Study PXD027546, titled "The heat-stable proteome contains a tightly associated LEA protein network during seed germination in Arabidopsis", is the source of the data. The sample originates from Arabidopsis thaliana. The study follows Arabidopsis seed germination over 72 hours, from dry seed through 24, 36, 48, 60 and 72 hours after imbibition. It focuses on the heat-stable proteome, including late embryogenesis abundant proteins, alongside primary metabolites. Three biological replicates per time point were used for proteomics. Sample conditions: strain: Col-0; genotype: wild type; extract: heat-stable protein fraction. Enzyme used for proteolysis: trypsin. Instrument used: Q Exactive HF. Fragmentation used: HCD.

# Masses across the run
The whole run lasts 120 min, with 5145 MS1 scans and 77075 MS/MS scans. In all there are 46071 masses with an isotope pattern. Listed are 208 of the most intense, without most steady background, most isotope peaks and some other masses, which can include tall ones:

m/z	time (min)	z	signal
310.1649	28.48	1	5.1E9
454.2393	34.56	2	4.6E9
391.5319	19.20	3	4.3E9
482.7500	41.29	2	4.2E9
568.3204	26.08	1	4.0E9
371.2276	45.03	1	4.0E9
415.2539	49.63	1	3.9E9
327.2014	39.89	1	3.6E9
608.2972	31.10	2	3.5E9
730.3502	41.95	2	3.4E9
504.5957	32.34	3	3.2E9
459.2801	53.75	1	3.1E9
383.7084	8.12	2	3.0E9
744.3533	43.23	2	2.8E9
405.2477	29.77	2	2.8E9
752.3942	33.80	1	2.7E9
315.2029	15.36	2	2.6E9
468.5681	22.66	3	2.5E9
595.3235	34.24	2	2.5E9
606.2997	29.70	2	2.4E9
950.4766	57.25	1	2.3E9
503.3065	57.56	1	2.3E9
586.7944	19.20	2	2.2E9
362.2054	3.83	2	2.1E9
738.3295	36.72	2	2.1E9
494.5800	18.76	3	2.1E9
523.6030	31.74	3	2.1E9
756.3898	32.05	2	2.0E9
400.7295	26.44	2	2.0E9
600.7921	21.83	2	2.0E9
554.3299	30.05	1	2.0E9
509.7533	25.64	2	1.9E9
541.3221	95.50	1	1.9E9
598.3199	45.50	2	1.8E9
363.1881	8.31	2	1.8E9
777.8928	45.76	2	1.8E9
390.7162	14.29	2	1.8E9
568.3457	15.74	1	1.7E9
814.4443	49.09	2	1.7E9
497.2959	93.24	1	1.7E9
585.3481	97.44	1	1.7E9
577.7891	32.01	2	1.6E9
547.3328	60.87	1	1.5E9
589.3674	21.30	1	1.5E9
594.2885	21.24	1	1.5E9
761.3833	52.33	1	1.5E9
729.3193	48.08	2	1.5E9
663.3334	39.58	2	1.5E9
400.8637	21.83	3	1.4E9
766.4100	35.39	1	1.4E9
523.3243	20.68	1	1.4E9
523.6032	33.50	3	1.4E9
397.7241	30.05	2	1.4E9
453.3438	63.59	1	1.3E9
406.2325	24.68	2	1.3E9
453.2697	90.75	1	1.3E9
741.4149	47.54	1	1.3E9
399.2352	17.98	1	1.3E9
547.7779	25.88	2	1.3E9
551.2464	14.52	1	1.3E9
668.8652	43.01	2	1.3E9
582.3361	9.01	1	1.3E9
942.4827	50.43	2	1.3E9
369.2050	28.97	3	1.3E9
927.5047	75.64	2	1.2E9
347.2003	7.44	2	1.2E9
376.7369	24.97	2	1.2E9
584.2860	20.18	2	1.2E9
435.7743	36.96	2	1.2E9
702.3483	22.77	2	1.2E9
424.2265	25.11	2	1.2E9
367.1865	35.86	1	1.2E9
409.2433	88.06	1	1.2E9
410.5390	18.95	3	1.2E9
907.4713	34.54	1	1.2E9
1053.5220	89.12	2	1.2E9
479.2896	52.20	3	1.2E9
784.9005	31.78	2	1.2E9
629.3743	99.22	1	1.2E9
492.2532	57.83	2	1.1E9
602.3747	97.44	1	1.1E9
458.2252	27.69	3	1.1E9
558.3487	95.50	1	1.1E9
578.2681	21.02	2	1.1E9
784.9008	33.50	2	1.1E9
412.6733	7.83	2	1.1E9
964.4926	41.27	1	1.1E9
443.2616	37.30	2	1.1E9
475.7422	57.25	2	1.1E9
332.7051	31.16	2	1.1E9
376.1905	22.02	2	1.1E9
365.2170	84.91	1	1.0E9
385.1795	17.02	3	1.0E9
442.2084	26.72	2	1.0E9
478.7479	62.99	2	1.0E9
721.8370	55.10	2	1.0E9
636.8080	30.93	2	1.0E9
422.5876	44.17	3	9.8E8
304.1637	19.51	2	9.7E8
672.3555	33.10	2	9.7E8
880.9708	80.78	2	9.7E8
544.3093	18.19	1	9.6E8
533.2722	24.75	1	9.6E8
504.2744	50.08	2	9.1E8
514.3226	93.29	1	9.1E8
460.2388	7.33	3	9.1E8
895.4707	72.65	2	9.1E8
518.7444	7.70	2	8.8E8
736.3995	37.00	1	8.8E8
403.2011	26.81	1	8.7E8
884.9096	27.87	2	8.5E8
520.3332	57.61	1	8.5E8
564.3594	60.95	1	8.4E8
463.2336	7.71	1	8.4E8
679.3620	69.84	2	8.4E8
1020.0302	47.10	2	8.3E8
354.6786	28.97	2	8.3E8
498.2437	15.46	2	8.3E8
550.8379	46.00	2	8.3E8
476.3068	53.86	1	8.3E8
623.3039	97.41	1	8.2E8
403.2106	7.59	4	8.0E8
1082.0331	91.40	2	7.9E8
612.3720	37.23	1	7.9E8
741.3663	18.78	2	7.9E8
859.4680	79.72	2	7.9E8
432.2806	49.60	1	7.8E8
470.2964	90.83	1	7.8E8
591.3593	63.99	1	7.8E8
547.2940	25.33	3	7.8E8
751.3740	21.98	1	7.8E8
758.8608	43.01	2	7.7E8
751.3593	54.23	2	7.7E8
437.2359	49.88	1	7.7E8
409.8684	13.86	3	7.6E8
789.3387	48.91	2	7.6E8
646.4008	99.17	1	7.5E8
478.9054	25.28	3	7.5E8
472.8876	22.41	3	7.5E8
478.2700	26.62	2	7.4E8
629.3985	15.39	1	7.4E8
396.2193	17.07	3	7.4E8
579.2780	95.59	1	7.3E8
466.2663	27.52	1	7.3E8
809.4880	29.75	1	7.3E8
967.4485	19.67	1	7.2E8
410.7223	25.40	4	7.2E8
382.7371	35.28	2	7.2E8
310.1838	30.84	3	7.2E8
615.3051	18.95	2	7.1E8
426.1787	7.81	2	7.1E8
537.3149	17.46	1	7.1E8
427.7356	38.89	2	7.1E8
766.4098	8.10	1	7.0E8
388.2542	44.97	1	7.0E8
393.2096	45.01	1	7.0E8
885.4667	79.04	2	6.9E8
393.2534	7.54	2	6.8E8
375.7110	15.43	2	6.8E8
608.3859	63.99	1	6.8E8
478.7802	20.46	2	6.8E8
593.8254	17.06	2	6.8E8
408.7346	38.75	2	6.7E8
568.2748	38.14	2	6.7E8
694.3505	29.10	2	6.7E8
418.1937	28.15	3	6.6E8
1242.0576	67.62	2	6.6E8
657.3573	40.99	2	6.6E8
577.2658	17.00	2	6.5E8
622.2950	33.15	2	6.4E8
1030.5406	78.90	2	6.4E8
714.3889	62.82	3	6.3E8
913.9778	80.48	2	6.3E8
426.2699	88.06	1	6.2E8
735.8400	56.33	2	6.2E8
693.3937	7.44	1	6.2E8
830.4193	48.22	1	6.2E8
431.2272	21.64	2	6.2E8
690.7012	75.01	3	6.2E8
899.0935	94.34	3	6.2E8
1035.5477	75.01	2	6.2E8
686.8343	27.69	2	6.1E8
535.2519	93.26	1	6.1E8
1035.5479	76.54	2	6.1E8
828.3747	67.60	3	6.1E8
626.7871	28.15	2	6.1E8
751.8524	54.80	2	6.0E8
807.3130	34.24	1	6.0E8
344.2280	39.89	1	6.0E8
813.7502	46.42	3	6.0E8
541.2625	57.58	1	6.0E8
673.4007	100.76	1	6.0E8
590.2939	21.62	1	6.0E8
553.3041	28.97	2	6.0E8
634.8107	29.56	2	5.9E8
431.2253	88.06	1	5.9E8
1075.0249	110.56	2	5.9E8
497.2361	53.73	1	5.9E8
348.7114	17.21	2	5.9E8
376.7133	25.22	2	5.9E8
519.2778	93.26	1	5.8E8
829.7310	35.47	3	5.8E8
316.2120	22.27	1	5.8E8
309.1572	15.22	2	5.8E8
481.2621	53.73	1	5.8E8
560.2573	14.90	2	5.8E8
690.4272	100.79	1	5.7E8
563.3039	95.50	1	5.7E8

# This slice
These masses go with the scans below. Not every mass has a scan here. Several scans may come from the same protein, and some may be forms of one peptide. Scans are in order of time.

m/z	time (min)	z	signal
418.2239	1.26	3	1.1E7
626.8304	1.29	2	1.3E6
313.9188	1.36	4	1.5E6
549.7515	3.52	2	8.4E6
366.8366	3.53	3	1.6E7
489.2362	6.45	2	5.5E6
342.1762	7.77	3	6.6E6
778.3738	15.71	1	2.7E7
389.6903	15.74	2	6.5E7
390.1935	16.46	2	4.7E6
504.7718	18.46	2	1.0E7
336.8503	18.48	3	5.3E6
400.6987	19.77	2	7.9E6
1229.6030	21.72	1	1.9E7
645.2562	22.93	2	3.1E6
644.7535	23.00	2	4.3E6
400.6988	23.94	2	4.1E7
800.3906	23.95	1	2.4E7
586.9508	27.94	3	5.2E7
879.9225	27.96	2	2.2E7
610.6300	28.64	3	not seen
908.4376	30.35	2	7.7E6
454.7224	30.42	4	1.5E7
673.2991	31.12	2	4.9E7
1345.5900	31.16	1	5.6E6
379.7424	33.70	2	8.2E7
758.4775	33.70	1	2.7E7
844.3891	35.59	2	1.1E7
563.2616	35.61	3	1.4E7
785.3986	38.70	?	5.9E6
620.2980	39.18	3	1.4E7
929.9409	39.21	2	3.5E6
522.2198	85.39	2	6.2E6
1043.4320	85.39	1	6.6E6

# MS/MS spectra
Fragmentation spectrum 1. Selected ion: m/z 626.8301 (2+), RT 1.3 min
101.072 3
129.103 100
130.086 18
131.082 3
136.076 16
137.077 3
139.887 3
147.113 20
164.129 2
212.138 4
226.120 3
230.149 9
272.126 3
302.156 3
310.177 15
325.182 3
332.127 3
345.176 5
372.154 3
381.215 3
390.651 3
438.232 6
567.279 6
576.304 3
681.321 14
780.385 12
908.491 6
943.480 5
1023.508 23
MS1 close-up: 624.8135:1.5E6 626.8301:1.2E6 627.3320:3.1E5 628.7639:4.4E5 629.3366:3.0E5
Shortlist:
#1 TKDKVNEGAYK (99%)
Source protein: Uncharacterized protein (At4g21020, A0A654FRA3)
Ion assignments: y1 (147.113) | y2 (310.177) | y3 (381.215) | y4 (438.232) | y5 (567.279) | y6 (681.321) | y7 (780.385) | y8 (908.491) | y9 (1023.508) | y10(2+) (576.304) | b2 (230.149) | b3 (345.176) | b9 (943.480) | y1-H2O (129.103) | y1-NH3 (130.086) | b2-H2O (212.138) | internal-NEGA (372.154) | Imm-Y (136.076)

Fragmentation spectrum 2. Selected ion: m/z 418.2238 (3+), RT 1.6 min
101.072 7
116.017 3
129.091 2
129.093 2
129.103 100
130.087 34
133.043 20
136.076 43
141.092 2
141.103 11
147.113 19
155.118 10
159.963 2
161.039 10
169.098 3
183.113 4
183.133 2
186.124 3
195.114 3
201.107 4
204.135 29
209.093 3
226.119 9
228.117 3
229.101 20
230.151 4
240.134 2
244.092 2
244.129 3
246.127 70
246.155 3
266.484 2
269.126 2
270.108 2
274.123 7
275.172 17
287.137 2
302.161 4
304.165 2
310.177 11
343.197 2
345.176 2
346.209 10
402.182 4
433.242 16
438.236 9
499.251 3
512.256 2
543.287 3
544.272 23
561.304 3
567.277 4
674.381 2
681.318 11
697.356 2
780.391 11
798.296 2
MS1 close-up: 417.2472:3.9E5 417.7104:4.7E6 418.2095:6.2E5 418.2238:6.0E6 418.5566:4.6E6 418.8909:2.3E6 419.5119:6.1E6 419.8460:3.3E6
Same neutral mass as scan 1, in a different charge state and at about the same time. The peaks in common include scan 1's b2, b3, y1, y2, y4, y5, y6 and y7.
Shortlist:
#1 TKDKVNEGAYK (99%)
Source protein: Uncharacterized protein (At4g21020, A0A654FRA3)
Ion assignments: y1 (147.113) | y2 (310.177) | y4 (438.236) | y5 (567.277) | y6 (681.318) | y7 (780.391) | y9(2+) (512.256) | b2 (230.151) | b3 (345.176) | y1-H2O (129.103) | y1-NH3 (130.087) | internal-DKV (343.197) | Imm-Y (136.076)

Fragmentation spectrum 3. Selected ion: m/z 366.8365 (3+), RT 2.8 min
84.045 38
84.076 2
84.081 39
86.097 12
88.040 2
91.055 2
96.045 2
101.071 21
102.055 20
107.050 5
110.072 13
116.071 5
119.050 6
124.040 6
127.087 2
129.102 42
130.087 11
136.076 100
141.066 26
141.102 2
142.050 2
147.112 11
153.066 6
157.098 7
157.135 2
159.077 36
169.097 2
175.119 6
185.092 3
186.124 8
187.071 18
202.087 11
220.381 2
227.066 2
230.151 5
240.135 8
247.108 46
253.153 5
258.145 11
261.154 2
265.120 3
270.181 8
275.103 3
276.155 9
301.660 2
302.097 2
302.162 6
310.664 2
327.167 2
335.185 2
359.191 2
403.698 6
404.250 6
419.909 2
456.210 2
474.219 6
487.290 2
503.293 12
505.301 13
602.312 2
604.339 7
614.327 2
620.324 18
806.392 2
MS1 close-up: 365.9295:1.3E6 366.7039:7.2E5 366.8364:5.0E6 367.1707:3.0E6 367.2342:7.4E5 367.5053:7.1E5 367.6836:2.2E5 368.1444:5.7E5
Shortlist:
#1 EYGEDTKEK (99%)
Source protein: Uncharacterized protein (At4g21020, A0A654FRA3)
Ion assignments: y1 (147.112) | y2 (276.155) | y3 (404.250) | y4 (505.301) | y4(2+) (253.153) | y5 (620.324) | y5(2+) (310.664) | y7 (806.392) | y7(2+) (403.698) | y1-H2O (129.102) | y1-NH3 (130.087) | y2-H2O (258.145) | y4-H2O (487.290) | y5-H2O (602.312) | y5-H2O(2+) (301.660) | b2-H2O (275.103) | a1 (102.055) | a2 (265.120) | internal-GED (302.097) | internal-TKE (359.191) | internal-EDTK (474.219) | Imm-E-H2O (84.045) | Imm-K-NH3 (84.081) | Imm-D (88.040) | Imm-Y (136.076)

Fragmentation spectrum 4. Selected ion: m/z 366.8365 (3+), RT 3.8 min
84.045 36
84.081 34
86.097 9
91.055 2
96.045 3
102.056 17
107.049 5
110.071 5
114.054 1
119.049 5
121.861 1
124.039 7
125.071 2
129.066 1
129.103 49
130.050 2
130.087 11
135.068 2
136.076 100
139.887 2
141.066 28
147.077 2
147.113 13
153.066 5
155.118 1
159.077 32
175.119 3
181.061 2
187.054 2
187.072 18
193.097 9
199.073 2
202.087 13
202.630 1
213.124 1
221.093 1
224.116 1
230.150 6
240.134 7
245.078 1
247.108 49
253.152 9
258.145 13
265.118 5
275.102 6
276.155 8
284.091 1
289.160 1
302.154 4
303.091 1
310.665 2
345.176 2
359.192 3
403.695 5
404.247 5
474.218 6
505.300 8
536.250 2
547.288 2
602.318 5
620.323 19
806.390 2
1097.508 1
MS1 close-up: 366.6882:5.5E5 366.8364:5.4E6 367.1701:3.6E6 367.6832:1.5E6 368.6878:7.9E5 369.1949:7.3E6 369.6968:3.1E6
Same precursor as scan 3. Shared peaks include that scan's y2, y3, y4, y4(2+), y5, y5(2+), y7 and y7(2+).
Shortlist:
#1 EYGEDTKEK (99%)
Source protein: Uncharacterized protein (At4g21020, A0A654FRA3)
Ion assignments: y1 (147.113) | y2 (276.155) | y3 (404.247) | y3(2+) (202.630) | y4 (505.300) | y4(2+) (253.152) | y5 (620.323) | y5(2+) (310.665) | y7 (806.390) | y7(2+) (403.695) | y1-H2O (129.103) | y1-NH3 (130.087) | y2-H2O (258.145) | y5-H2O (602.318) | y5-NH3(2+) (302.154) | b2-H2O (275.102) | a1 (102.056) | a2 (265.118) | internal-DTK (345.176) | internal-TKE (359.192) | internal-EDTK (474.218) | Imm-E-H2O (84.045) | Imm-K-NH3 (84.081) | Imm-Y (136.076)

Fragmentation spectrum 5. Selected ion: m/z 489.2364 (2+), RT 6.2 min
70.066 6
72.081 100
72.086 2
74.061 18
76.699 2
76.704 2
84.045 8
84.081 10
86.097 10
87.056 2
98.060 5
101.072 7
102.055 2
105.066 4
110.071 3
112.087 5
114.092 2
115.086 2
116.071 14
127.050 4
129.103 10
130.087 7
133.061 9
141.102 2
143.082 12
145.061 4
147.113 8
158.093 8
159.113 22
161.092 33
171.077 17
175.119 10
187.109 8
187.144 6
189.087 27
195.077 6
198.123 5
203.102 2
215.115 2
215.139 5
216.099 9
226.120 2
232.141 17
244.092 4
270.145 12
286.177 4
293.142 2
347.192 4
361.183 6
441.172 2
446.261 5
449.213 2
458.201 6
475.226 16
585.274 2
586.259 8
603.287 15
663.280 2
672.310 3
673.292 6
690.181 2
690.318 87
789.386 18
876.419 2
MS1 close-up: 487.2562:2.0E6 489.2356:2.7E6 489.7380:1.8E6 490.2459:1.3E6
Shortlist:
#1 TSVSQNEGR (99%)
Source protein: Uncharacterized protein (At4g21020, A0A654FRA3)
Ion assignments: y1 (175.119) | y2 (232.141) | y3 (361.183) | y4 (475.226) | y5 (603.287) | y6 (690.318) | y7 (789.386) | y8 (876.419) | b2 (189.087) | y1-NH3 (158.093) | y2-NH3 (215.115) | y4-NH3 (458.201) | y5-H2O (585.274) | y5-NH3 (586.259) | y5-H2O(2+) (293.142) | y6-H2O (672.310) | y6-NH3 (673.292) | b2-H2O (171.077) | b3-H2O (270.145) | a1 (74.061) | a2 (161.092) | internal-SV-CO (159.113) | internal-SV (187.109) | internal-SQ (216.099) | internal-NE (244.092) | Imm-V (72.081) | Imm-E-H2O (84.045) | Imm-N (87.056) | Imm-Q (101.072) | Imm-E (102.055) | Imm-R-NH3 (112.087)

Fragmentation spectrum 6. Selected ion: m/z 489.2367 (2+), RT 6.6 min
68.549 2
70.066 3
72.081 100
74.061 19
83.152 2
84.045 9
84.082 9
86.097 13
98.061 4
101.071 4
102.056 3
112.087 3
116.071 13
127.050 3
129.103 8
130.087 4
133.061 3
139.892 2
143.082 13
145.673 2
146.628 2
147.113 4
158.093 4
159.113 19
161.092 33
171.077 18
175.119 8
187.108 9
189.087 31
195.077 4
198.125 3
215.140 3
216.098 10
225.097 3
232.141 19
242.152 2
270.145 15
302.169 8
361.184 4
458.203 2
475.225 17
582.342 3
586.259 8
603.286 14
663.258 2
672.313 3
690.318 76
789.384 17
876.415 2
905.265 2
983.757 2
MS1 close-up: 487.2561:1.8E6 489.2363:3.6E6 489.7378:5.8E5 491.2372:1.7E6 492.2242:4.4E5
Same precursor as scan 5 and at about the same time. The peaks in common include that scan's y1, y2, y3, y4, y5, y6, y7 and y8.
Shortlist:
#1 TSVSQNEGR (99%)
Source protein: Uncharacterized protein (At4g21020, A0A654FRA3)
Ion assignments: y1 (175.119) | y2 (232.141) | y3 (361.184) | y4 (475.225) | y5 (603.286) | y6 (690.318) | y7 (789.384) | y8 (876.415) | b2 (189.087) | y1-NH3 (158.093) | y4-NH3 (458.203) | y5-NH3 (586.259) | y6-H2O (672.313) | b2-H2O (171.077) | b3-H2O (270.145) | a1 (74.061) | a2 (161.092) | internal-SV-CO (159.113) | internal-SV (187.108) | internal-SQ (216.098) | Imm-V (72.081) | Imm-E-H2O (84.045) | Imm-Q (101.071) | Imm-E (102.056) | Imm-R-NH3 (112.087)

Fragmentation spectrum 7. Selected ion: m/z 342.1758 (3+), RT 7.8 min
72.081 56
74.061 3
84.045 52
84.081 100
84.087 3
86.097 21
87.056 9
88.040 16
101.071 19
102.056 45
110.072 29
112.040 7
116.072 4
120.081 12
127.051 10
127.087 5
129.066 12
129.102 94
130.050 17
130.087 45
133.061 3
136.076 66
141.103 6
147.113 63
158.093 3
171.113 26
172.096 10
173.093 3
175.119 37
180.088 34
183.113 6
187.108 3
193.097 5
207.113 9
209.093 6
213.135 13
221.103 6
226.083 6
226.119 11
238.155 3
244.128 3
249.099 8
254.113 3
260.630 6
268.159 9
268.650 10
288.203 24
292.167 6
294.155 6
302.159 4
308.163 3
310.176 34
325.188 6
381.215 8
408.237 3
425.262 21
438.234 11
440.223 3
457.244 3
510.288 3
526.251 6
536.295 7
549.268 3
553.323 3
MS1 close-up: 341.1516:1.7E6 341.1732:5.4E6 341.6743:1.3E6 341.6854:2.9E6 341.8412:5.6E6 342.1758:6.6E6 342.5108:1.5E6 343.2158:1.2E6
Shortlist:
#1 DKVNEGAYK at M+1 (99%)
Source protein: Uncharacterized protein (At4g21020, A0A654FRA3)
Ion assignments: y1 (147.113) | y1(2+) (74.061) | y2 (310.176) | y3 (381.215) | y4 (438.234) | b2 (244.128) | b4 (457.244) | y1-H2O (129.102) | y1-NH3 (130.087) | y2-H2O (292.167) | y5-H2O (549.268) | b2-H2O (226.119) | b3-H2O (325.188) | a1 (88.040) | Imm-V (72.081) | Imm-E-H2O (84.045) | Imm-K-NH3 (84.081) | Imm-N (87.056) | Imm-E (102.056) | Imm-Y (136.076)

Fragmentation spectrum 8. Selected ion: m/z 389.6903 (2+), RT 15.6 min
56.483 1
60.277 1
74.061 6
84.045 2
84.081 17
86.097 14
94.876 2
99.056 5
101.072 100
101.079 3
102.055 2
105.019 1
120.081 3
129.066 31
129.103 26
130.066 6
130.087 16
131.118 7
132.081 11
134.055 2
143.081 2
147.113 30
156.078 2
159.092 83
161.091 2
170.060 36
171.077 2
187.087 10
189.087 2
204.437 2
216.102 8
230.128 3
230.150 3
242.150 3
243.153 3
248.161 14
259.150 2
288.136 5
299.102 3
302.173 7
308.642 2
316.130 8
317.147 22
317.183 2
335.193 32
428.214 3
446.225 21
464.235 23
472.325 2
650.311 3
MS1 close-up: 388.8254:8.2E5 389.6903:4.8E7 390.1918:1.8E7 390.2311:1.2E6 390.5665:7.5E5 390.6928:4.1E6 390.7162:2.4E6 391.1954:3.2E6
Shortlist:
#1 GAWESTK (85%)
Source protein: Uncharacterized protein (At4g21020, A0A654FRA3)
Ion assignments: y1 (147.113) | y2 (248.161) | y3 (335.193) | y4 (464.235) | y5 (650.311) | b2 (129.066) | y1-H2O (129.103) | y1-NH3 (130.087) | y2-H2O (230.150) | y3-H2O (317.183) | y4-H2O (446.225) | y5-NH3(2+) (317.147) | a2 (101.072) | internal-ST-CO (161.091) | internal-ST-H2O (171.077) | internal-ST (189.087) | internal-WE-CO (288.136) | internal-WE (316.130) | Imm-T (74.061) | Imm-E-H2O (84.045) | Imm-K-NH3 (84.081) | Imm-E (102.055) | Imm-W (159.092)

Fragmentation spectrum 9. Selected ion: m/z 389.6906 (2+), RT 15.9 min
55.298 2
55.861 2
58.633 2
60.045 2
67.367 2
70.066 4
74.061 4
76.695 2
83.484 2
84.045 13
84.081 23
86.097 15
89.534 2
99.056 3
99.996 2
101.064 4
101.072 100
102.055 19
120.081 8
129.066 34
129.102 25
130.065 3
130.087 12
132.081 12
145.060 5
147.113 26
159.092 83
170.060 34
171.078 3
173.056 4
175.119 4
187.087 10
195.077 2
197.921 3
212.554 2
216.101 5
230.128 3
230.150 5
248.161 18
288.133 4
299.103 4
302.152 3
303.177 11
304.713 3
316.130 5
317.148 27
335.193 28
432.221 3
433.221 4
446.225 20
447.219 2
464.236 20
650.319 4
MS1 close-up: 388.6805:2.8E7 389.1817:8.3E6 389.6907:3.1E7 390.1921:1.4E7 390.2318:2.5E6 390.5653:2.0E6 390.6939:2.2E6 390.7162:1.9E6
Same precursor as scan 8 and at about the same time. Shared peaks include that scan's b2, y1, y2, y3, y4 and y5.
Shortlist:
#1 GAWESTK (85%)
Source protein: Uncharacterized protein (At4g21020, A0A654FRA3)
Ion assignments: y1 (147.113) | y2 (248.161) | y3 (335.193) | y4 (464.236) | y5 (650.319) | b2 (129.066) | y1-H2O (129.102) | y1-NH3 (130.087) | y2-H2O (230.150) | y4-H2O (446.225) | y5-NH3(2+) (317.148) | a2 (101.072) | internal-WE-CO (288.133) | internal-WE (316.130) | Imm-S (60.045) | Imm-T (74.061) | Imm-E-H2O (84.045) | Imm-K-NH3 (84.081) | Imm-E (102.055) | Imm-W (159.092)

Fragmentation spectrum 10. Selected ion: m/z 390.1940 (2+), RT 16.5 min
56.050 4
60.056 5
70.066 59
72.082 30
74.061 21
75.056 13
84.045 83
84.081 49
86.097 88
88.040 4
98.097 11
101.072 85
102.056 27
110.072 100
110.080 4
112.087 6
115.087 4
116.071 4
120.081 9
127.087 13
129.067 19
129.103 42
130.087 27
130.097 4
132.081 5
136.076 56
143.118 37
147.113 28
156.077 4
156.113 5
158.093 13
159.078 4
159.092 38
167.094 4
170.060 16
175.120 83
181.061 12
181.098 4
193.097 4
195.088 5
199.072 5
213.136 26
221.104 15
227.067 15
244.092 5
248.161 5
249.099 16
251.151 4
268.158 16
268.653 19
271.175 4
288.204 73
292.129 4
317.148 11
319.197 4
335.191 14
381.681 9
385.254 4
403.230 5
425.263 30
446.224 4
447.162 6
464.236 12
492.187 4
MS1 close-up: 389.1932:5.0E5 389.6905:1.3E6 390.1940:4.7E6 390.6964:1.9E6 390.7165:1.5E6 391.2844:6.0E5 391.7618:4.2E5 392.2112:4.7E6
Shortlist:
#1 GAWESTK at M+1 (75%)
Source protein: Uncharacterized protein (At4g21020, A0A654FRA3), if the peptide is right
Ion assignments: y1 (147.113) | y2 (248.161) | y3 (335.191) | y4 (464.236) | b2 (129.067) | y1-H2O (129.103) | y1-NH3 (130.087) | y4-H2O (446.224) | y5-NH3(2+) (317.148) | a2 (101.072) | Imm-T (74.061) | Imm-E-H2O (84.045) | Imm-K-NH3 (84.081) | Imm-E (102.056) | Imm-W (159.092)

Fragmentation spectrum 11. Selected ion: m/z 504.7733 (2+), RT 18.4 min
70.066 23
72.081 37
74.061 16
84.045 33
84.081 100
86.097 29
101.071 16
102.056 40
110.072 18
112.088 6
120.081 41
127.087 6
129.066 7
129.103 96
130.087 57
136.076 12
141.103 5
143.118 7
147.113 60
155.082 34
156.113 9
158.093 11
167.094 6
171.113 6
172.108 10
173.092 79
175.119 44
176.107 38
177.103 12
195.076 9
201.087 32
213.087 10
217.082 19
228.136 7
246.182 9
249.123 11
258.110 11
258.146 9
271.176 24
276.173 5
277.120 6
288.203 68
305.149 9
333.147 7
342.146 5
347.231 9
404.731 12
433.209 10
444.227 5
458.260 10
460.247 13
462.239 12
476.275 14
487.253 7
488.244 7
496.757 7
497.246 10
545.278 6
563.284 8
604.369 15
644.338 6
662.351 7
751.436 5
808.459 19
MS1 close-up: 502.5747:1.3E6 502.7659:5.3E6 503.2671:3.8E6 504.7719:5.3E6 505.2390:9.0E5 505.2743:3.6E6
Shortlist:
#1 AEGFKETVK (99%)
Source protein: Uncharacterized protein (At4g21020, A0A654FRA3)
Ion assignments: y1 (147.113) | y2 (246.182) | y3 (347.231) | y4 (476.275) | y5 (604.369) | y6 (751.436) | y7 (808.459) | y7(2+) (404.731) | b2 (201.087) | b3 (258.110) | y1-H2O (129.103) | y1-NH3 (130.087) | y4-H2O (458.260) | y8-H2O(2+) (460.247) | a2 (173.092) | internal-EGFK (462.239) | Imm-V (72.081) | Imm-T (74.061) | Imm-E-H2O (84.045) | Imm-K-NH3 (84.081) | Imm-E (102.056) | Imm-F (120.081)

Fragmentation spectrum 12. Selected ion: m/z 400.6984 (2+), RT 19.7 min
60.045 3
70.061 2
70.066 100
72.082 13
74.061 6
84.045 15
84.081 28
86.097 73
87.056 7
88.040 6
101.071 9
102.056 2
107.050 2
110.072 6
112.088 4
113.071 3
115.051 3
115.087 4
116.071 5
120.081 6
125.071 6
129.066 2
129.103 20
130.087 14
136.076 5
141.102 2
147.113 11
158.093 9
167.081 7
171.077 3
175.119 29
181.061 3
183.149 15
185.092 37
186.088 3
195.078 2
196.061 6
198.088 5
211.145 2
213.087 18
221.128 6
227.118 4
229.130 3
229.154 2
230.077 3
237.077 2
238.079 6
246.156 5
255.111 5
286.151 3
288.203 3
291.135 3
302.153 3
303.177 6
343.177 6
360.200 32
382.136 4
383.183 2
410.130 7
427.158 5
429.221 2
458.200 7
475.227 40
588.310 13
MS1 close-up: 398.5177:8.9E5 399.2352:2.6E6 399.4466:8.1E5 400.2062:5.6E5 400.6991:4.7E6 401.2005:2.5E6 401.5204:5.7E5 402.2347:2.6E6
Shortlist:
#1 DPLDNAR (98%)
Source protein: Uncharacterized protein (At4g21020, A0A654FRA3)
Ion assignments: y1 (175.119) | y2 (246.156) | y3 (360.200) | y4 (475.227) | y5 (588.310) | b2 (213.087) | y1-NH3 (158.093) | y2-NH3 (229.130) | y3-NH3 (343.177) | y4-NH3 (458.200) | b2-H2O (195.078) | a1 (88.040) | a2 (185.092) | internal-PL-CO (183.149) | internal-NA (186.088) | internal-PL (211.145) | internal-DN (230.077) | Imm-P (70.066) | Imm-L/I (86.097) | Imm-N (87.056) | Imm-R-NH3 (112.088)

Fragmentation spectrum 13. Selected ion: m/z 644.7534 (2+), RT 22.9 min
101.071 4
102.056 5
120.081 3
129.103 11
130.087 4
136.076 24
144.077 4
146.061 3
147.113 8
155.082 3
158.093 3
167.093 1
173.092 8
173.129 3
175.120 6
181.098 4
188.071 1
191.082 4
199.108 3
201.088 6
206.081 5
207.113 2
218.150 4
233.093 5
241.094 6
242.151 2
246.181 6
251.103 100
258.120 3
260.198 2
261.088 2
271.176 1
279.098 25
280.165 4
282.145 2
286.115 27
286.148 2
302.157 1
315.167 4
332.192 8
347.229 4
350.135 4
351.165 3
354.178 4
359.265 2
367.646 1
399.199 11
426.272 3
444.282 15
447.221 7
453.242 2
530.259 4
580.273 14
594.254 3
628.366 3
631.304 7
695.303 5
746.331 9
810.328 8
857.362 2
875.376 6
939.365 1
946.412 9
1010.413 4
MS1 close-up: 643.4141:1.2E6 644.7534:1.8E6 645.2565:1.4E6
Shortlist:
#1 DYAEDTM(+15.99)DNAK (99%)
Source protein: Uncharacterized protein (At4g21020, A0A654FRA3)
Ion assignments: y1 (147.113) | y2 (218.150) | y3 (332.192) | y4 (447.221) | y5 (594.254) | y6 (695.303) | y7 (810.328) | y8 (939.365) | y9 (1010.413) | b2 (279.098) | b3 (350.135) | y1-H2O (129.103) | y1-NH3 (130.087) | y3-NH3 (315.167) | y5-CH4SO (530.259) | y6-CH4SO (631.304) | y7-CH4SO (746.331) | y8-CH4SO (875.376) | y9-CH4SO (946.412) | b2-H2O (261.088) | a2 (251.103) | internal-AE-CO (173.092) | internal-AE (201.088) | Imm-E (102.056) | Imm-Y (136.076)

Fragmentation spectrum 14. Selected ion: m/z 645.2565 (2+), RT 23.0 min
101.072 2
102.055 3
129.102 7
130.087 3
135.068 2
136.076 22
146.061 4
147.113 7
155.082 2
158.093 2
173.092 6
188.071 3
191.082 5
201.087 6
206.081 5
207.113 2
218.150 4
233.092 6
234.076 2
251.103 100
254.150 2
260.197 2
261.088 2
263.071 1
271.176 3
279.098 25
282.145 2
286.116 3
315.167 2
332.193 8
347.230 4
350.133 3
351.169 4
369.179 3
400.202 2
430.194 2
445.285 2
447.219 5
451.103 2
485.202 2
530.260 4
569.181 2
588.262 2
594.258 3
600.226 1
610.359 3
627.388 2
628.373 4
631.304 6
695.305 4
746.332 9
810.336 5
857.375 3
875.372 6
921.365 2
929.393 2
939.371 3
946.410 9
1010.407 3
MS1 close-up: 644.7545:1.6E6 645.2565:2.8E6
Shortlist:
#1 DYAEDTM(+15.99)DNAK at M+1 (99%)
Source protein: Uncharacterized protein (At4g21020, A0A654FRA3)
Ion assignments: y1 (147.113) | y2 (218.150) | y3 (332.193) | y4 (447.219) | y5 (594.258) | y6 (695.305) | y7 (810.336) | y8 (939.371) | y9 (1010.407) | b2 (279.098) | b3 (350.133) | y1-H2O (129.102) | y1-NH3 (130.087) | y3-NH3 (315.167) | y4-NH3 (430.194) | y5-CH4SO (530.260) | y6-CH4SO (631.304) | y7-CH4SO (746.332) | y8-CH4SO (875.372) | y8-H2O (921.365) | y9-CH4SO (946.410) | b2-H2O (261.088) | a2 (251.103) | internal-AE-CO (173.092) | internal-AE (201.087) | internal-M(+15.99)D (263.071) | Imm-E (102.055) | Imm-Y (136.076)

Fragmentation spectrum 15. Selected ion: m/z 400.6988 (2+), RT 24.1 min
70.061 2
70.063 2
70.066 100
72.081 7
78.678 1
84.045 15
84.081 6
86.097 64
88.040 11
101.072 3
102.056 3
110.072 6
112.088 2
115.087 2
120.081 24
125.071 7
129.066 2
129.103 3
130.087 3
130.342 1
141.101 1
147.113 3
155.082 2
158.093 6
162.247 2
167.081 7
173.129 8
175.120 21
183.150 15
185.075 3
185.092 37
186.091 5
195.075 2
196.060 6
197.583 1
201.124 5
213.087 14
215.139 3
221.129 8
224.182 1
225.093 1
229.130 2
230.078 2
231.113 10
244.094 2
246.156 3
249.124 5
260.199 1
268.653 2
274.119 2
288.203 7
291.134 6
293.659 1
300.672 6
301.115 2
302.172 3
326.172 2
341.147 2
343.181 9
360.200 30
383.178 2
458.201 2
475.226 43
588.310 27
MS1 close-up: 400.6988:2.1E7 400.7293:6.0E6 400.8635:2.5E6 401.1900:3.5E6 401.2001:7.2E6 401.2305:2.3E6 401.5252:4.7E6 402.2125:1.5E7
The same precursor as scan 12, but 4 min later. The peaks in common include scan 12's b2, y1, y2, y3, y4 and y5.
Shortlist:
#1 DPLDNAR (99%)
Source protein: Uncharacterized protein (At4g21020, A0A654FRA3)
Ion assignments: y1 (175.120) | y2 (246.156) | y3 (360.200) | y4 (475.226) | y5 (588.310) | y6(2+) (343.181) | b2 (213.087) | b3 (326.172) | y1-NH3 (158.093) | y2-NH3 (229.130) | y4-NH3 (458.201) | b2-H2O (195.075) | a1 (88.040) | a2 (185.092) | internal-DN (230.078) | internal-DNA (301.115) | Imm-P (70.066) | Imm-L/I (86.097) | Imm-R-NH3 (112.088)

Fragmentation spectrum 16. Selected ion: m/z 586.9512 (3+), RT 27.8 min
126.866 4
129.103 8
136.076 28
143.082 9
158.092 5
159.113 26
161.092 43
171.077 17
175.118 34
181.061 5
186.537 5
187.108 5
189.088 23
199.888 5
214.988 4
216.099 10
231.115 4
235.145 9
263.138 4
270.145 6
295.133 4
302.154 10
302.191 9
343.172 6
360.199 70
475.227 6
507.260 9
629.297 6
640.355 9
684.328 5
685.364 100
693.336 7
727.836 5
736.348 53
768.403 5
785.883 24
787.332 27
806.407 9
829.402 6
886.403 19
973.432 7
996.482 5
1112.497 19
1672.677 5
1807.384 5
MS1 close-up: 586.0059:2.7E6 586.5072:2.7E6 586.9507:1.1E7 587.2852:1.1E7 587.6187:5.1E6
Relative to scan 15, this peptide measures about 958.45 Da heavier. Recurring here: that scan's y1, y3 and y4.
Shortlist:
#1 TSVSQNEGRDPLDNAR (99%)
Source protein: Uncharacterized protein (At4g21020, A0A654FRA3)
Ion assignments: y1 (175.118) | y3 (360.199) | y4 (475.227) | y6 (685.364) | y9(2+) (507.260) | y13(2+) (736.348) | y14(2+) (785.883) | y15(2+) (829.402) | b2 (189.088) | y1-NH3 (158.092) | y3-NH3 (343.172) | y9-NH3 (996.482) | y13-NH3(2+) (727.836) | b2-H2O (171.077) | b3-H2O (270.145) | a2 (161.092) | internal-SV-CO (159.113) | internal-SV (187.108) | internal-SQ (216.099)

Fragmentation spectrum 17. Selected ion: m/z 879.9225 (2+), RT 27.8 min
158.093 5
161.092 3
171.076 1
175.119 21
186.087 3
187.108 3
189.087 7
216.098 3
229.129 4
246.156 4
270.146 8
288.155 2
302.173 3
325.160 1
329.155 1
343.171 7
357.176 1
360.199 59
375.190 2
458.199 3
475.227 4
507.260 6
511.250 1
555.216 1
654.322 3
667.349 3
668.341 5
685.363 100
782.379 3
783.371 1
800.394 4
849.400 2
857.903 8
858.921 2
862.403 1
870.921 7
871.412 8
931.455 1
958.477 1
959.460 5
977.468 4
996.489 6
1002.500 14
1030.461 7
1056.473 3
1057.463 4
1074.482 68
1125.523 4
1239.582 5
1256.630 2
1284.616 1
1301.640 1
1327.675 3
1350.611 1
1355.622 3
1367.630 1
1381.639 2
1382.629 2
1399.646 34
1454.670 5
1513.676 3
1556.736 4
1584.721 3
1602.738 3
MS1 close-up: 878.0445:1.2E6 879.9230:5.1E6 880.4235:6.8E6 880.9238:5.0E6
The same neutral mass as scan 16, at another charge and at about the same time. Shared peaks include scan 16's b2, y1, y3, y4, y6 and y9(2+).
Shortlist:
#1 TSVSQNEGRDPLDNAR (99%)
Source protein: Uncharacterized protein (At4g21020, A0A654FRA3)
Ion assignments: y1 (175.119) | y2 (246.156) | y3 (360.199) | y4 (475.227) | y6 (685.363) | y7 (800.394) | y9(2+) (507.260) | b2 (189.087) | b3 (288.155) | b4 (375.190) | b9 (959.460) | b10 (1074.482) | b12 (1284.616) | b13 (1399.646) | b14 (1513.676) | b15 (1584.721) | y1-NH3 (158.093) | y2-NH3 (229.129) | y3-NH3 (343.171) | y4-NH3 (458.199) | y6-H2O (667.349) | y6-NH3 (668.341) | y7-H2O (782.379) | y7-NH3 (783.371) | y9-NH3 (996.489) | y10-NH3 (1125.523) | y11-NH3 (1239.582) | y12-NH3 (1367.630) | y13-NH3 (1454.670) | b2-H2O (171.076) | b3-H2O (270.146) | b4-H2O (357.176) | b10-H2O (1056.473) | b10-NH3 (1057.463) | b13-H2O (1381.639) | b13-NH3 (1382.629) | a2 (161.092) | a9 (931.455) | a12 (1256.630) | a15 (1556.736) | precursor-H2O(2+) (870.921) | precursor-NH3(2+) (871.412) | internal-NA (186.087) | internal-SV (187.108) | internal-SQ (216.098) | internal-GRD (329.155) | internal-PLDNA (511.250)

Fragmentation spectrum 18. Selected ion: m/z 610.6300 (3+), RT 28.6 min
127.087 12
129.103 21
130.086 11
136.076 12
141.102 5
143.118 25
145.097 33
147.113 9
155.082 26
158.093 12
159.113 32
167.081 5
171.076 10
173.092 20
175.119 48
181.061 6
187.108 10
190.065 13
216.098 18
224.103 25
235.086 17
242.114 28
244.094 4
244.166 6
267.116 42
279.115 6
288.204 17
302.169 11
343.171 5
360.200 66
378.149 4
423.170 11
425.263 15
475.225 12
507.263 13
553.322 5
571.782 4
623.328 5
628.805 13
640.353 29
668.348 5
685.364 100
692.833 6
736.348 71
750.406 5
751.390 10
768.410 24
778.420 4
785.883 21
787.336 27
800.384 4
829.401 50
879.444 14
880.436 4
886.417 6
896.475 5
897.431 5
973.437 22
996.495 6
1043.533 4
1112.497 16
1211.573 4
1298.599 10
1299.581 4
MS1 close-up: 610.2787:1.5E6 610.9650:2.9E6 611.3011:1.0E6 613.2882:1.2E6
Relative to scan 16, this peptide measures about 71.04 Da heavier. The peaks in common include scan 16's y1, y3, y4, y6, y9(2+), y13(2+), y14(2+) and y15(2+).
Shortlist:
#1 ATSVSQNEGRDPLDNAR (99%)
Source protein: Uncharacterized protein (At4g21020, A0A654FRA3)
Ion assignments: y1 (175.119) | y3 (360.200) | y4 (475.225) | y6 (685.364) | y7 (800.384) | y9(2+) (507.263) | y10(2+) (571.782) | y11(2+) (628.805) | y12(2+) (692.833) | y13(2+) (736.348) | y14(2+) (785.883) | y15(2+) (829.401) | b2 (173.092) | y1-NH3 (158.093) | y3-NH3 (343.171) | y9-NH3 (996.495) | b2-H2O (155.082) | b3-H2O (242.114) | a2 (145.097) | internal-SV-CO (159.113) | internal-SV (187.108) | internal-SQ (216.098) | internal-NE (244.094)

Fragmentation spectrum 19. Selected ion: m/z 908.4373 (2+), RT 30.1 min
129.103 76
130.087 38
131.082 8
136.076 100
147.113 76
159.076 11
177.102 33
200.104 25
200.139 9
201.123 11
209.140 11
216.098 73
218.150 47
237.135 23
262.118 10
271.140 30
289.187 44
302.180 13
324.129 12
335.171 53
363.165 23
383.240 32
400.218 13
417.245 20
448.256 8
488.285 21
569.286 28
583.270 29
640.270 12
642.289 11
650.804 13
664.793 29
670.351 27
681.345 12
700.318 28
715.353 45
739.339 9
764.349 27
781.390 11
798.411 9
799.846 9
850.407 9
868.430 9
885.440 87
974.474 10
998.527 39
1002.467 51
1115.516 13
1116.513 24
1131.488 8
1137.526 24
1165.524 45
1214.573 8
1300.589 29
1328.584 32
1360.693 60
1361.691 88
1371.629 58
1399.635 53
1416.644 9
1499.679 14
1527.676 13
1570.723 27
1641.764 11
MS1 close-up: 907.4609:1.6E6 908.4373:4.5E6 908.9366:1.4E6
Shortlist:
#1 KWREDTGEYYAQAAK (99%)
Source protein: Uncharacterized protein (At4g21020, A0A654FRA3)
Ion assignments: y1 (147.113) | y2 (218.150) | y3 (289.187) | y4 (417.245) | y5 (488.285) | b5 (715.353) | b8 (1002.467) | b9 (1165.524) | b9(2+) (583.270) | b10 (1328.584) | b10(2+) (664.793) | b11 (1399.635) | b11(2+) (700.318) | b12 (1527.676) | b12(2+) (764.349) | y1-H2O (129.103) | y1-NH3 (130.087) | y2-H2O (200.139) | y2-NH3 (201.123) | y4-NH3 (400.218) | a8 (974.474) | a9 (1137.526) | a10 (1300.589) | a11 (1371.629) | internal-AQA (271.140) | internal-YAQ (363.165) | Imm-Y (136.076)

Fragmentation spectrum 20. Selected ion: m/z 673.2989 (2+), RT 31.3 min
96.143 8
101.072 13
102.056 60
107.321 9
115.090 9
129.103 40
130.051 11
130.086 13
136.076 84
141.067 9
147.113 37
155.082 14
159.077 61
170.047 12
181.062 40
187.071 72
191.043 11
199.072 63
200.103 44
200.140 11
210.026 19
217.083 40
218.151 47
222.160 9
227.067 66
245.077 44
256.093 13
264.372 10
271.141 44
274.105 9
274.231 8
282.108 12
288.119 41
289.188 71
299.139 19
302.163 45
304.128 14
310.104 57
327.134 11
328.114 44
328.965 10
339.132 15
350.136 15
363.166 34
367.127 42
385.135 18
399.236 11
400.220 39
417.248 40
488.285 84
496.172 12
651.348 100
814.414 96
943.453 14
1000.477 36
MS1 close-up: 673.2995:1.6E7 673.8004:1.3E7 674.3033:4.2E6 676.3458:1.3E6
Compared with scan 19, the neutral mass is about 470.28 Da lighter. Shared peaks include scan 19's y1, y2, y3, y4 and y5. Shifted by that mass: that scan's b5 to 245.077 (b2 here).
Shortlist:
#1 EDTGEYYAQAAK (99%)
Source protein: Uncharacterized protein (At4g21020, A0A654FRA3)
Ion assignments: y1 (147.113) | y2 (218.151) | y3 (289.188) | y4 (417.248) | y5 (488.285) | y6 (651.348) | y7 (814.414) | y8 (943.453) | y9 (1000.477) | b2 (245.077) | y1-H2O (129.103) | y1-NH3 (130.086) | y2-H2O (200.140) | y4-H2O (399.236) | y4-NH3 (400.220) | b2-H2O (227.067) | b3-H2O (328.114) | b4-H2O (385.135) | a1 (102.056) | a2 (217.083) | internal-TG-H2O (141.067) | internal-TG (159.077) | internal-GE (187.071) | internal-AQ (200.103) | internal-DTG-H2O (256.093) | internal-AQA (271.141) | internal-DTG (274.105) | internal-TGE (288.119) | internal-YY-CO (299.139) | internal-YY (327.134) | internal-GEY (350.136) | internal-YAQ (363.166) | Imm-Q (101.072) | Imm-Y (136.076)

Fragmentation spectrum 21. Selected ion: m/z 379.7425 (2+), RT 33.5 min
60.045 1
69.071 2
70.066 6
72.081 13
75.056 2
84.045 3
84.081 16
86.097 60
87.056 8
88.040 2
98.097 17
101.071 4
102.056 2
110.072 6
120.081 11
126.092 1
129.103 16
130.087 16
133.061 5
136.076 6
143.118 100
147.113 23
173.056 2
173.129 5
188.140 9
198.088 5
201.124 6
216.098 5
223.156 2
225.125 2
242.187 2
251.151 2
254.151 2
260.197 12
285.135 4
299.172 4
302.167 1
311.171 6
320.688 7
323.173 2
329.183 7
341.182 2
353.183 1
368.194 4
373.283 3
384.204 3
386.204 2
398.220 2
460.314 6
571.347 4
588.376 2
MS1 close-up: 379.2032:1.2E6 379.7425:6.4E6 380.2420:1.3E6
Shortlist:
#1 GLQSLLK (98%)
Source protein: Disease resistance RPP8-like protein 3 (RPP8L3, Q9FJB5)
Ion assignments: y1 (147.113) | y2 (260.197) | y3 (373.283) | y4 (460.314) | y5 (588.376) | b3 (299.172) | b4 (386.204) | y1-H2O (129.103) | y1-NH3 (130.087) | y2-H2O (242.187) | y5-NH3 (571.347) | b4-H2O (368.194) | a2 (143.118) | internal-SL-CO (173.129) | internal-QS-H2O (198.088) | internal-SL (201.124) | internal-QS (216.098) | internal-LQS-H2O (311.171) | internal-LQS (329.183) | Imm-S (60.045) | Imm-Q-NH3 (84.045) | Imm-K-NH3 (84.081) | Imm-L/I (86.097) | Imm-Q (101.071)

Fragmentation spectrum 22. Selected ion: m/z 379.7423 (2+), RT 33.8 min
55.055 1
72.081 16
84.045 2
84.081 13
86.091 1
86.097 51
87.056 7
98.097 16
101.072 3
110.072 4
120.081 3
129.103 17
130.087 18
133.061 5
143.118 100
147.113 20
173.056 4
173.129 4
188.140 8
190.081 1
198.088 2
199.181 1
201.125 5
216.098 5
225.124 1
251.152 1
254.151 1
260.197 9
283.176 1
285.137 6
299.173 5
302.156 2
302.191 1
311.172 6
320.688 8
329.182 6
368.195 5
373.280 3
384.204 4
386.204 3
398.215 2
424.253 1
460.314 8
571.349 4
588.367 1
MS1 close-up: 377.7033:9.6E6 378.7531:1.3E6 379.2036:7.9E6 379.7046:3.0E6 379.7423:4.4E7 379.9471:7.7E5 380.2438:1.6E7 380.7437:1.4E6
Same precursor as scan 21 and at about the same time. Shared peaks include scan 21's b3, b4, y1, y2, y3, y4 and y5.
Shortlist:
#1 GLQSLLK (98%)
Source protein: Disease resistance RPP8-like protein 3 (RPP8L3, Q9FJB5)
Ion assignments: y1 (147.113) | y2 (260.197) | y3 (373.280) | y4 (460.314) | y5 (588.367) | b3 (299.173) | b4 (386.204) | y1-H2O (129.103) | y1-NH3 (130.087) | y5-NH3 (571.349) | b4-H2O (368.195) | a2 (143.118) | internal-SL-CO (173.129) | internal-QS-H2O (198.088) | internal-SL (201.125) | internal-QS (216.098) | internal-LQS-H2O (311.172) | internal-LQS (329.182) | Imm-Q-NH3 (84.045) | Imm-K-NH3 (84.081) | Imm-L/I (86.097) | Imm-Q (101.072)

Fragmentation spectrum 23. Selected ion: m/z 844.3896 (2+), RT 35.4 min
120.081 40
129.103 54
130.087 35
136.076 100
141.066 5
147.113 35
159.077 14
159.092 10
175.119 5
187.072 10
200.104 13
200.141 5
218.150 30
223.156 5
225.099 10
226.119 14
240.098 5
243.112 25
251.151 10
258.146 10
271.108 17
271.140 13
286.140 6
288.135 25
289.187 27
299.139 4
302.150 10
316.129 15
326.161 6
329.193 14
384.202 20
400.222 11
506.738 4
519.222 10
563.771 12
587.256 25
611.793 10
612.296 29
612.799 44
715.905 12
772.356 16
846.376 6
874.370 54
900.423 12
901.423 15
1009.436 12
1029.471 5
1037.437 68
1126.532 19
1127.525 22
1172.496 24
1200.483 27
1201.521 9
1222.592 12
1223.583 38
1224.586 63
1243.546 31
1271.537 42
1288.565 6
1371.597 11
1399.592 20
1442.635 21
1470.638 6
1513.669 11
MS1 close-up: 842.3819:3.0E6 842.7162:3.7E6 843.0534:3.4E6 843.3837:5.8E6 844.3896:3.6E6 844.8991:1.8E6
Against scan 19, this peptide measures about 128.10 Da lighter. Recurring here: that scan's y1, y2 and y3. Moved by the same mass, divided by the ion's charge: scan 19's b5 to 587.256 (b4 here), b8 to 874.370 (b7 here), b9 to 1037.437 (b8 here), b9(2+) to 519.222 (b8(2+) here), b10 to 1200.483 (b9 here).
Shortlist:
#1 WREDTGEYYAQAAK (99%)
Source protein: Uncharacterized protein (At4g21020, A0A654FRA3)
Ion assignments: y1 (147.113) | y2 (218.150) | y3 (289.187) | b4 (587.256) | b7 (874.370) | b8 (1037.437) | b8(2+) (519.222) | b9 (1200.483) | b10 (1271.537) | b11 (1399.592) | b12 (1470.638) | y1-H2O (129.103) | y1-NH3 (130.087) | y2-H2O (200.141) | y4-NH3 (400.222) | b2-NH3 (326.161) | a7 (846.376) | a8 (1009.436) | a9 (1172.496) | a10 (1243.546) | a11 (1371.597) | a12 (1442.635) | internal-AQA (271.140) | Imm-Y (136.076) | Imm-W (159.092)

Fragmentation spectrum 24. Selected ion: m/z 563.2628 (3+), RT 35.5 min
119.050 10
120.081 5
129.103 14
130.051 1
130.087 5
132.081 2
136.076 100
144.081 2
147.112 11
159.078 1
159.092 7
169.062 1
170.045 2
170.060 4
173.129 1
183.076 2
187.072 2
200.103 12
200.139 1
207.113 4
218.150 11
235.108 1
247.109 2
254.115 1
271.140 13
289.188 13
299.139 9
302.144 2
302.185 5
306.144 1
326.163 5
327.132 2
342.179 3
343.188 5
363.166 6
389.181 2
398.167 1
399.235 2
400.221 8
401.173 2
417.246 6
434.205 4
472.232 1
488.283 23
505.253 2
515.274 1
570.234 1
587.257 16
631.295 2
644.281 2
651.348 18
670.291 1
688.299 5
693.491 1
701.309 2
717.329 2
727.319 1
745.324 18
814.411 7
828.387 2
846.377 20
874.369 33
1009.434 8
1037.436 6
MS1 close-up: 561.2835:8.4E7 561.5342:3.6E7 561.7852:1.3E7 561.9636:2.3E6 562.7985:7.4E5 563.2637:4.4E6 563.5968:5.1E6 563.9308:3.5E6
The same neutral mass as scan 23, in a different charge state and at about the same time. The peaks in common include that scan's b4, b7, b8, y1, y2 and y3.
Shortlist:
#1 WREDTGEYYAQAAK (99%)
Source protein: Uncharacterized protein (At4g21020, A0A654FRA3)
Ion assignments: y1 (147.112) | y2 (218.150) | y3 (289.188) | y4 (417.246) | y5 (488.283) | y6 (651.348) | y7 (814.411) | b2 (343.188) | b3 (472.232) | b4 (587.257) | b5 (688.299) | b6 (745.324) | b7 (874.369) | b8 (1037.436) | y1-H2O (129.103) | y1-NH3 (130.087) | y2-H2O (200.139) | y4-H2O (399.235) | y4-NH3 (400.221) | b2-NH3 (326.163) | b4-NH3 (570.234) | b5-H2O (670.291) | b6-H2O (727.319) | a6 (717.329) | a7 (846.377) | a8 (1009.434) | internal-TG (159.078) | internal-GE-H2O (169.062) | internal-GE (187.072) | internal-AQ (200.103) | internal-YA-CO (207.113) | internal-YA (235.108) | internal-AQA (271.140) | internal-YY-CO (299.139) | internal-YY (327.132) | internal-AQAA (342.179) | internal-YAQ (363.166) | internal-YAQA (434.205) | Imm-Y (136.076) | Imm-W (159.092)

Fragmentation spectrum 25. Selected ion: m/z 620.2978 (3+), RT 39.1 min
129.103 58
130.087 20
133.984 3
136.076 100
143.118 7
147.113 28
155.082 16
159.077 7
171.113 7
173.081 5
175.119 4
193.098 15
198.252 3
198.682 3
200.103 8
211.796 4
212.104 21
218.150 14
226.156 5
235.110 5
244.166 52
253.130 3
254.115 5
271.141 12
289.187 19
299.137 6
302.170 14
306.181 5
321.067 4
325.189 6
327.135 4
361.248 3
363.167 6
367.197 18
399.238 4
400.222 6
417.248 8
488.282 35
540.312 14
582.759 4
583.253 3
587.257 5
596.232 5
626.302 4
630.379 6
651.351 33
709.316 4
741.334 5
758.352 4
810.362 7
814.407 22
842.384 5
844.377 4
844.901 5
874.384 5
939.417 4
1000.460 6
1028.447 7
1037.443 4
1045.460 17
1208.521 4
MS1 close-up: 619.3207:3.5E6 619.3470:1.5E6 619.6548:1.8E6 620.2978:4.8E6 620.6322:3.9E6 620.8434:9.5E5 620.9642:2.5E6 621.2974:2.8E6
Against scan 19, this peptide measures about 43.01 Da heavier. Shared peaks include scan 19's y1, y2, y3, y4 and y5. Shifted by that mass: that scan's b5 to 758.352, b8 to 1045.460, b9 to 1208.521.
Shortlist:
#1 (+43.01)-KWREDTGEYYAQAAK (85%)
Source protein: Uncharacterized protein (At4g21020, A0A654FRA3)
Ion assignments: y1 (147.113) | y2 (218.150) | y3 (289.187) | y4 (417.248) | y5 (488.282) | y6 (651.351) | y7 (814.407) | y9 (1000.460) | y14(2+) (844.377) | b5 (758.352) | b8 (1045.460) | b9 (1208.521) | y1-H2O (129.103) | y1-NH3 (130.087) | y4-NH3 (400.222) | b4-NH3 (626.302) | b5-NH3 (741.334) | b6-NH3 (842.384) | b8-NH3 (1028.447) | internal-TG (159.077) | internal-AQ (200.103) | internal-AQA (271.141) | internal-YY-CO (299.137) | internal-YY (327.135) | internal-YAQ (363.167) | internal-WRED (587.257) | Imm-Y (136.076)

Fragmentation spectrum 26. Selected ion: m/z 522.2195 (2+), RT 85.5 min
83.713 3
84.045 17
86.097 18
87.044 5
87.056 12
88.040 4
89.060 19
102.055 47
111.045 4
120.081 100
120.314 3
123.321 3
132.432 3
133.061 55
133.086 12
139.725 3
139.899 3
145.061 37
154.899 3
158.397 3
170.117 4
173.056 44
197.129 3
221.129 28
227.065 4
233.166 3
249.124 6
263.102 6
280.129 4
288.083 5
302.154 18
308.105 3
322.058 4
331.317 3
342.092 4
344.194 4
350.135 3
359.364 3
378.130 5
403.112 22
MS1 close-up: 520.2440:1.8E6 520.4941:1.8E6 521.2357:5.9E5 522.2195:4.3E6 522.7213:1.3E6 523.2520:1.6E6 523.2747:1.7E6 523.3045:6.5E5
Shortlist:
#1 (+43.01)-EDDFITFN (90%)
Source protein: Uncharacterized protein (At4g21020, A0A654FRA3)
Ion assignments: y1 (133.061) | y2 (280.129) | b1 (173.056) | b2 (288.083) | b3 (403.112) | y2-NH3 (263.102) | a1 (145.061) | internal-TF-CO (221.129) | internal-TF (249.124) | internal-DDF (378.130) | Imm-E-H2O (84.045) | Imm-L/I (86.097) | Imm-N (87.056) | Imm-D (88.040) | Imm-E (102.055) | Imm-F (120.081)

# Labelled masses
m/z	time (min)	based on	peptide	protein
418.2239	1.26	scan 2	TKDKVNEGAYK	Uncharacterized protein (A0A654FRA3)
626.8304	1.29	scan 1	TKDKVNEGAYK	Uncharacterized protein (A0A654FRA3)
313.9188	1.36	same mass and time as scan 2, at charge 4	TKDKVNEGAYK	Uncharacterized protein (A0A654FRA3)
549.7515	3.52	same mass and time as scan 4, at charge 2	EYGEDTKEK	Uncharacterized protein (A0A654FRA3)
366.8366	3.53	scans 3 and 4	EYGEDTKEK	Uncharacterized protein (A0A654FRA3)
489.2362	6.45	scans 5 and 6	TSVSQNEGR	Uncharacterized protein (A0A654FRA3)
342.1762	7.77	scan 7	DKVNEGAYK at M+1	Uncharacterized protein (A0A654FRA3)
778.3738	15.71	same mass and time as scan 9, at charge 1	GAWESTK	Uncharacterized protein (A0A654FRA3)
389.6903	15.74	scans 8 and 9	GAWESTK	Uncharacterized protein (A0A654FRA3)
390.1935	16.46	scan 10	GAWESTK at M+1 (uncertain)	Uncharacterized protein (A0A654FRA3), if the peptide is right
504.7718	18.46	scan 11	AEGFKETVK	Uncharacterized protein (A0A654FRA3)
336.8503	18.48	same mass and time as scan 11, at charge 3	AEGFKETVK	Uncharacterized protein (A0A654FRA3)
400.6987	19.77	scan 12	DPLDNAR	Uncharacterized protein (A0A654FRA3)
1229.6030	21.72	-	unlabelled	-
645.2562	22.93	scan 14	DYAEDTM(+15.99)DNAK at M+1	Uncharacterized protein (A0A654FRA3)
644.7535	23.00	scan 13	DYAEDTM(+15.99)DNAK	Uncharacterized protein (A0A654FRA3)
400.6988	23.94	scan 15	DPLDNAR	Uncharacterized protein (A0A654FRA3)
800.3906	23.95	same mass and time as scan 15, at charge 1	DPLDNAR	Uncharacterized protein (A0A654FRA3)
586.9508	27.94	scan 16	TSVSQNEGRDPLDNAR	Uncharacterized protein (A0A654FRA3)
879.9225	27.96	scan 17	TSVSQNEGRDPLDNAR	Uncharacterized protein (A0A654FRA3)
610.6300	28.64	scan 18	ATSVSQNEGRDPLDNAR	Uncharacterized protein (A0A654FRA3)
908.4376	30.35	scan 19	KWREDTGEYYAQAAK	Uncharacterized protein (A0A654FRA3)
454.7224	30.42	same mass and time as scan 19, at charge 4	KWREDTGEYYAQAAK	Uncharacterized protein (A0A654FRA3)
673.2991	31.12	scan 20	EDTGEYYAQAAK	Uncharacterized protein (A0A654FRA3)
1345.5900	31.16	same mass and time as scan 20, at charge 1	EDTGEYYAQAAK	Uncharacterized protein (A0A654FRA3)
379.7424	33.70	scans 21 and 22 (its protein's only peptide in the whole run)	GLQSLLK	RPP8L3 (rests on one peptide)
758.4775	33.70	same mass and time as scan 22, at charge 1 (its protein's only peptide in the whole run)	GLQSLLK	RPP8L3 (rests on one peptide)
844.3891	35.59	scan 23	WREDTGEYYAQAAK	Uncharacterized protein (A0A654FRA3)
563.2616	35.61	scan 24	WREDTGEYYAQAAK	Uncharacterized protein (A0A654FRA3)
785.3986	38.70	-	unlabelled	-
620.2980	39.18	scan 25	(+43.01)-KWREDTGEYYAQAAK	Uncharacterized protein (A0A654FRA3)
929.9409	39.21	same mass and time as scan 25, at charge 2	(+43.01)-KWREDTGEYYAQAAK	Uncharacterized protein (A0A654FRA3)
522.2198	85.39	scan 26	(+43.01)-EDDFITFN	Uncharacterized protein (A0A654FRA3)
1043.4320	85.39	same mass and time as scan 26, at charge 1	(+43.01)-EDDFITFN	Uncharacterized protein (A0A654FRA3)

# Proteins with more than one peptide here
- Scans 1, 2, 3, 4, 5, 6, 7, 8, 9, 11, 12, 13, 14, 15, 16, 17, 18, 19, 20, 23, 24, 25 and 26: 14 peptides of Uncharacterized protein (At4g21020, A0A654FRA3). These scans cover residues 40-56, 68-82, 132-142, 156-166, 178-195, 211-217 and 259-266 of its 266 residues. Scan 10 may belong here too.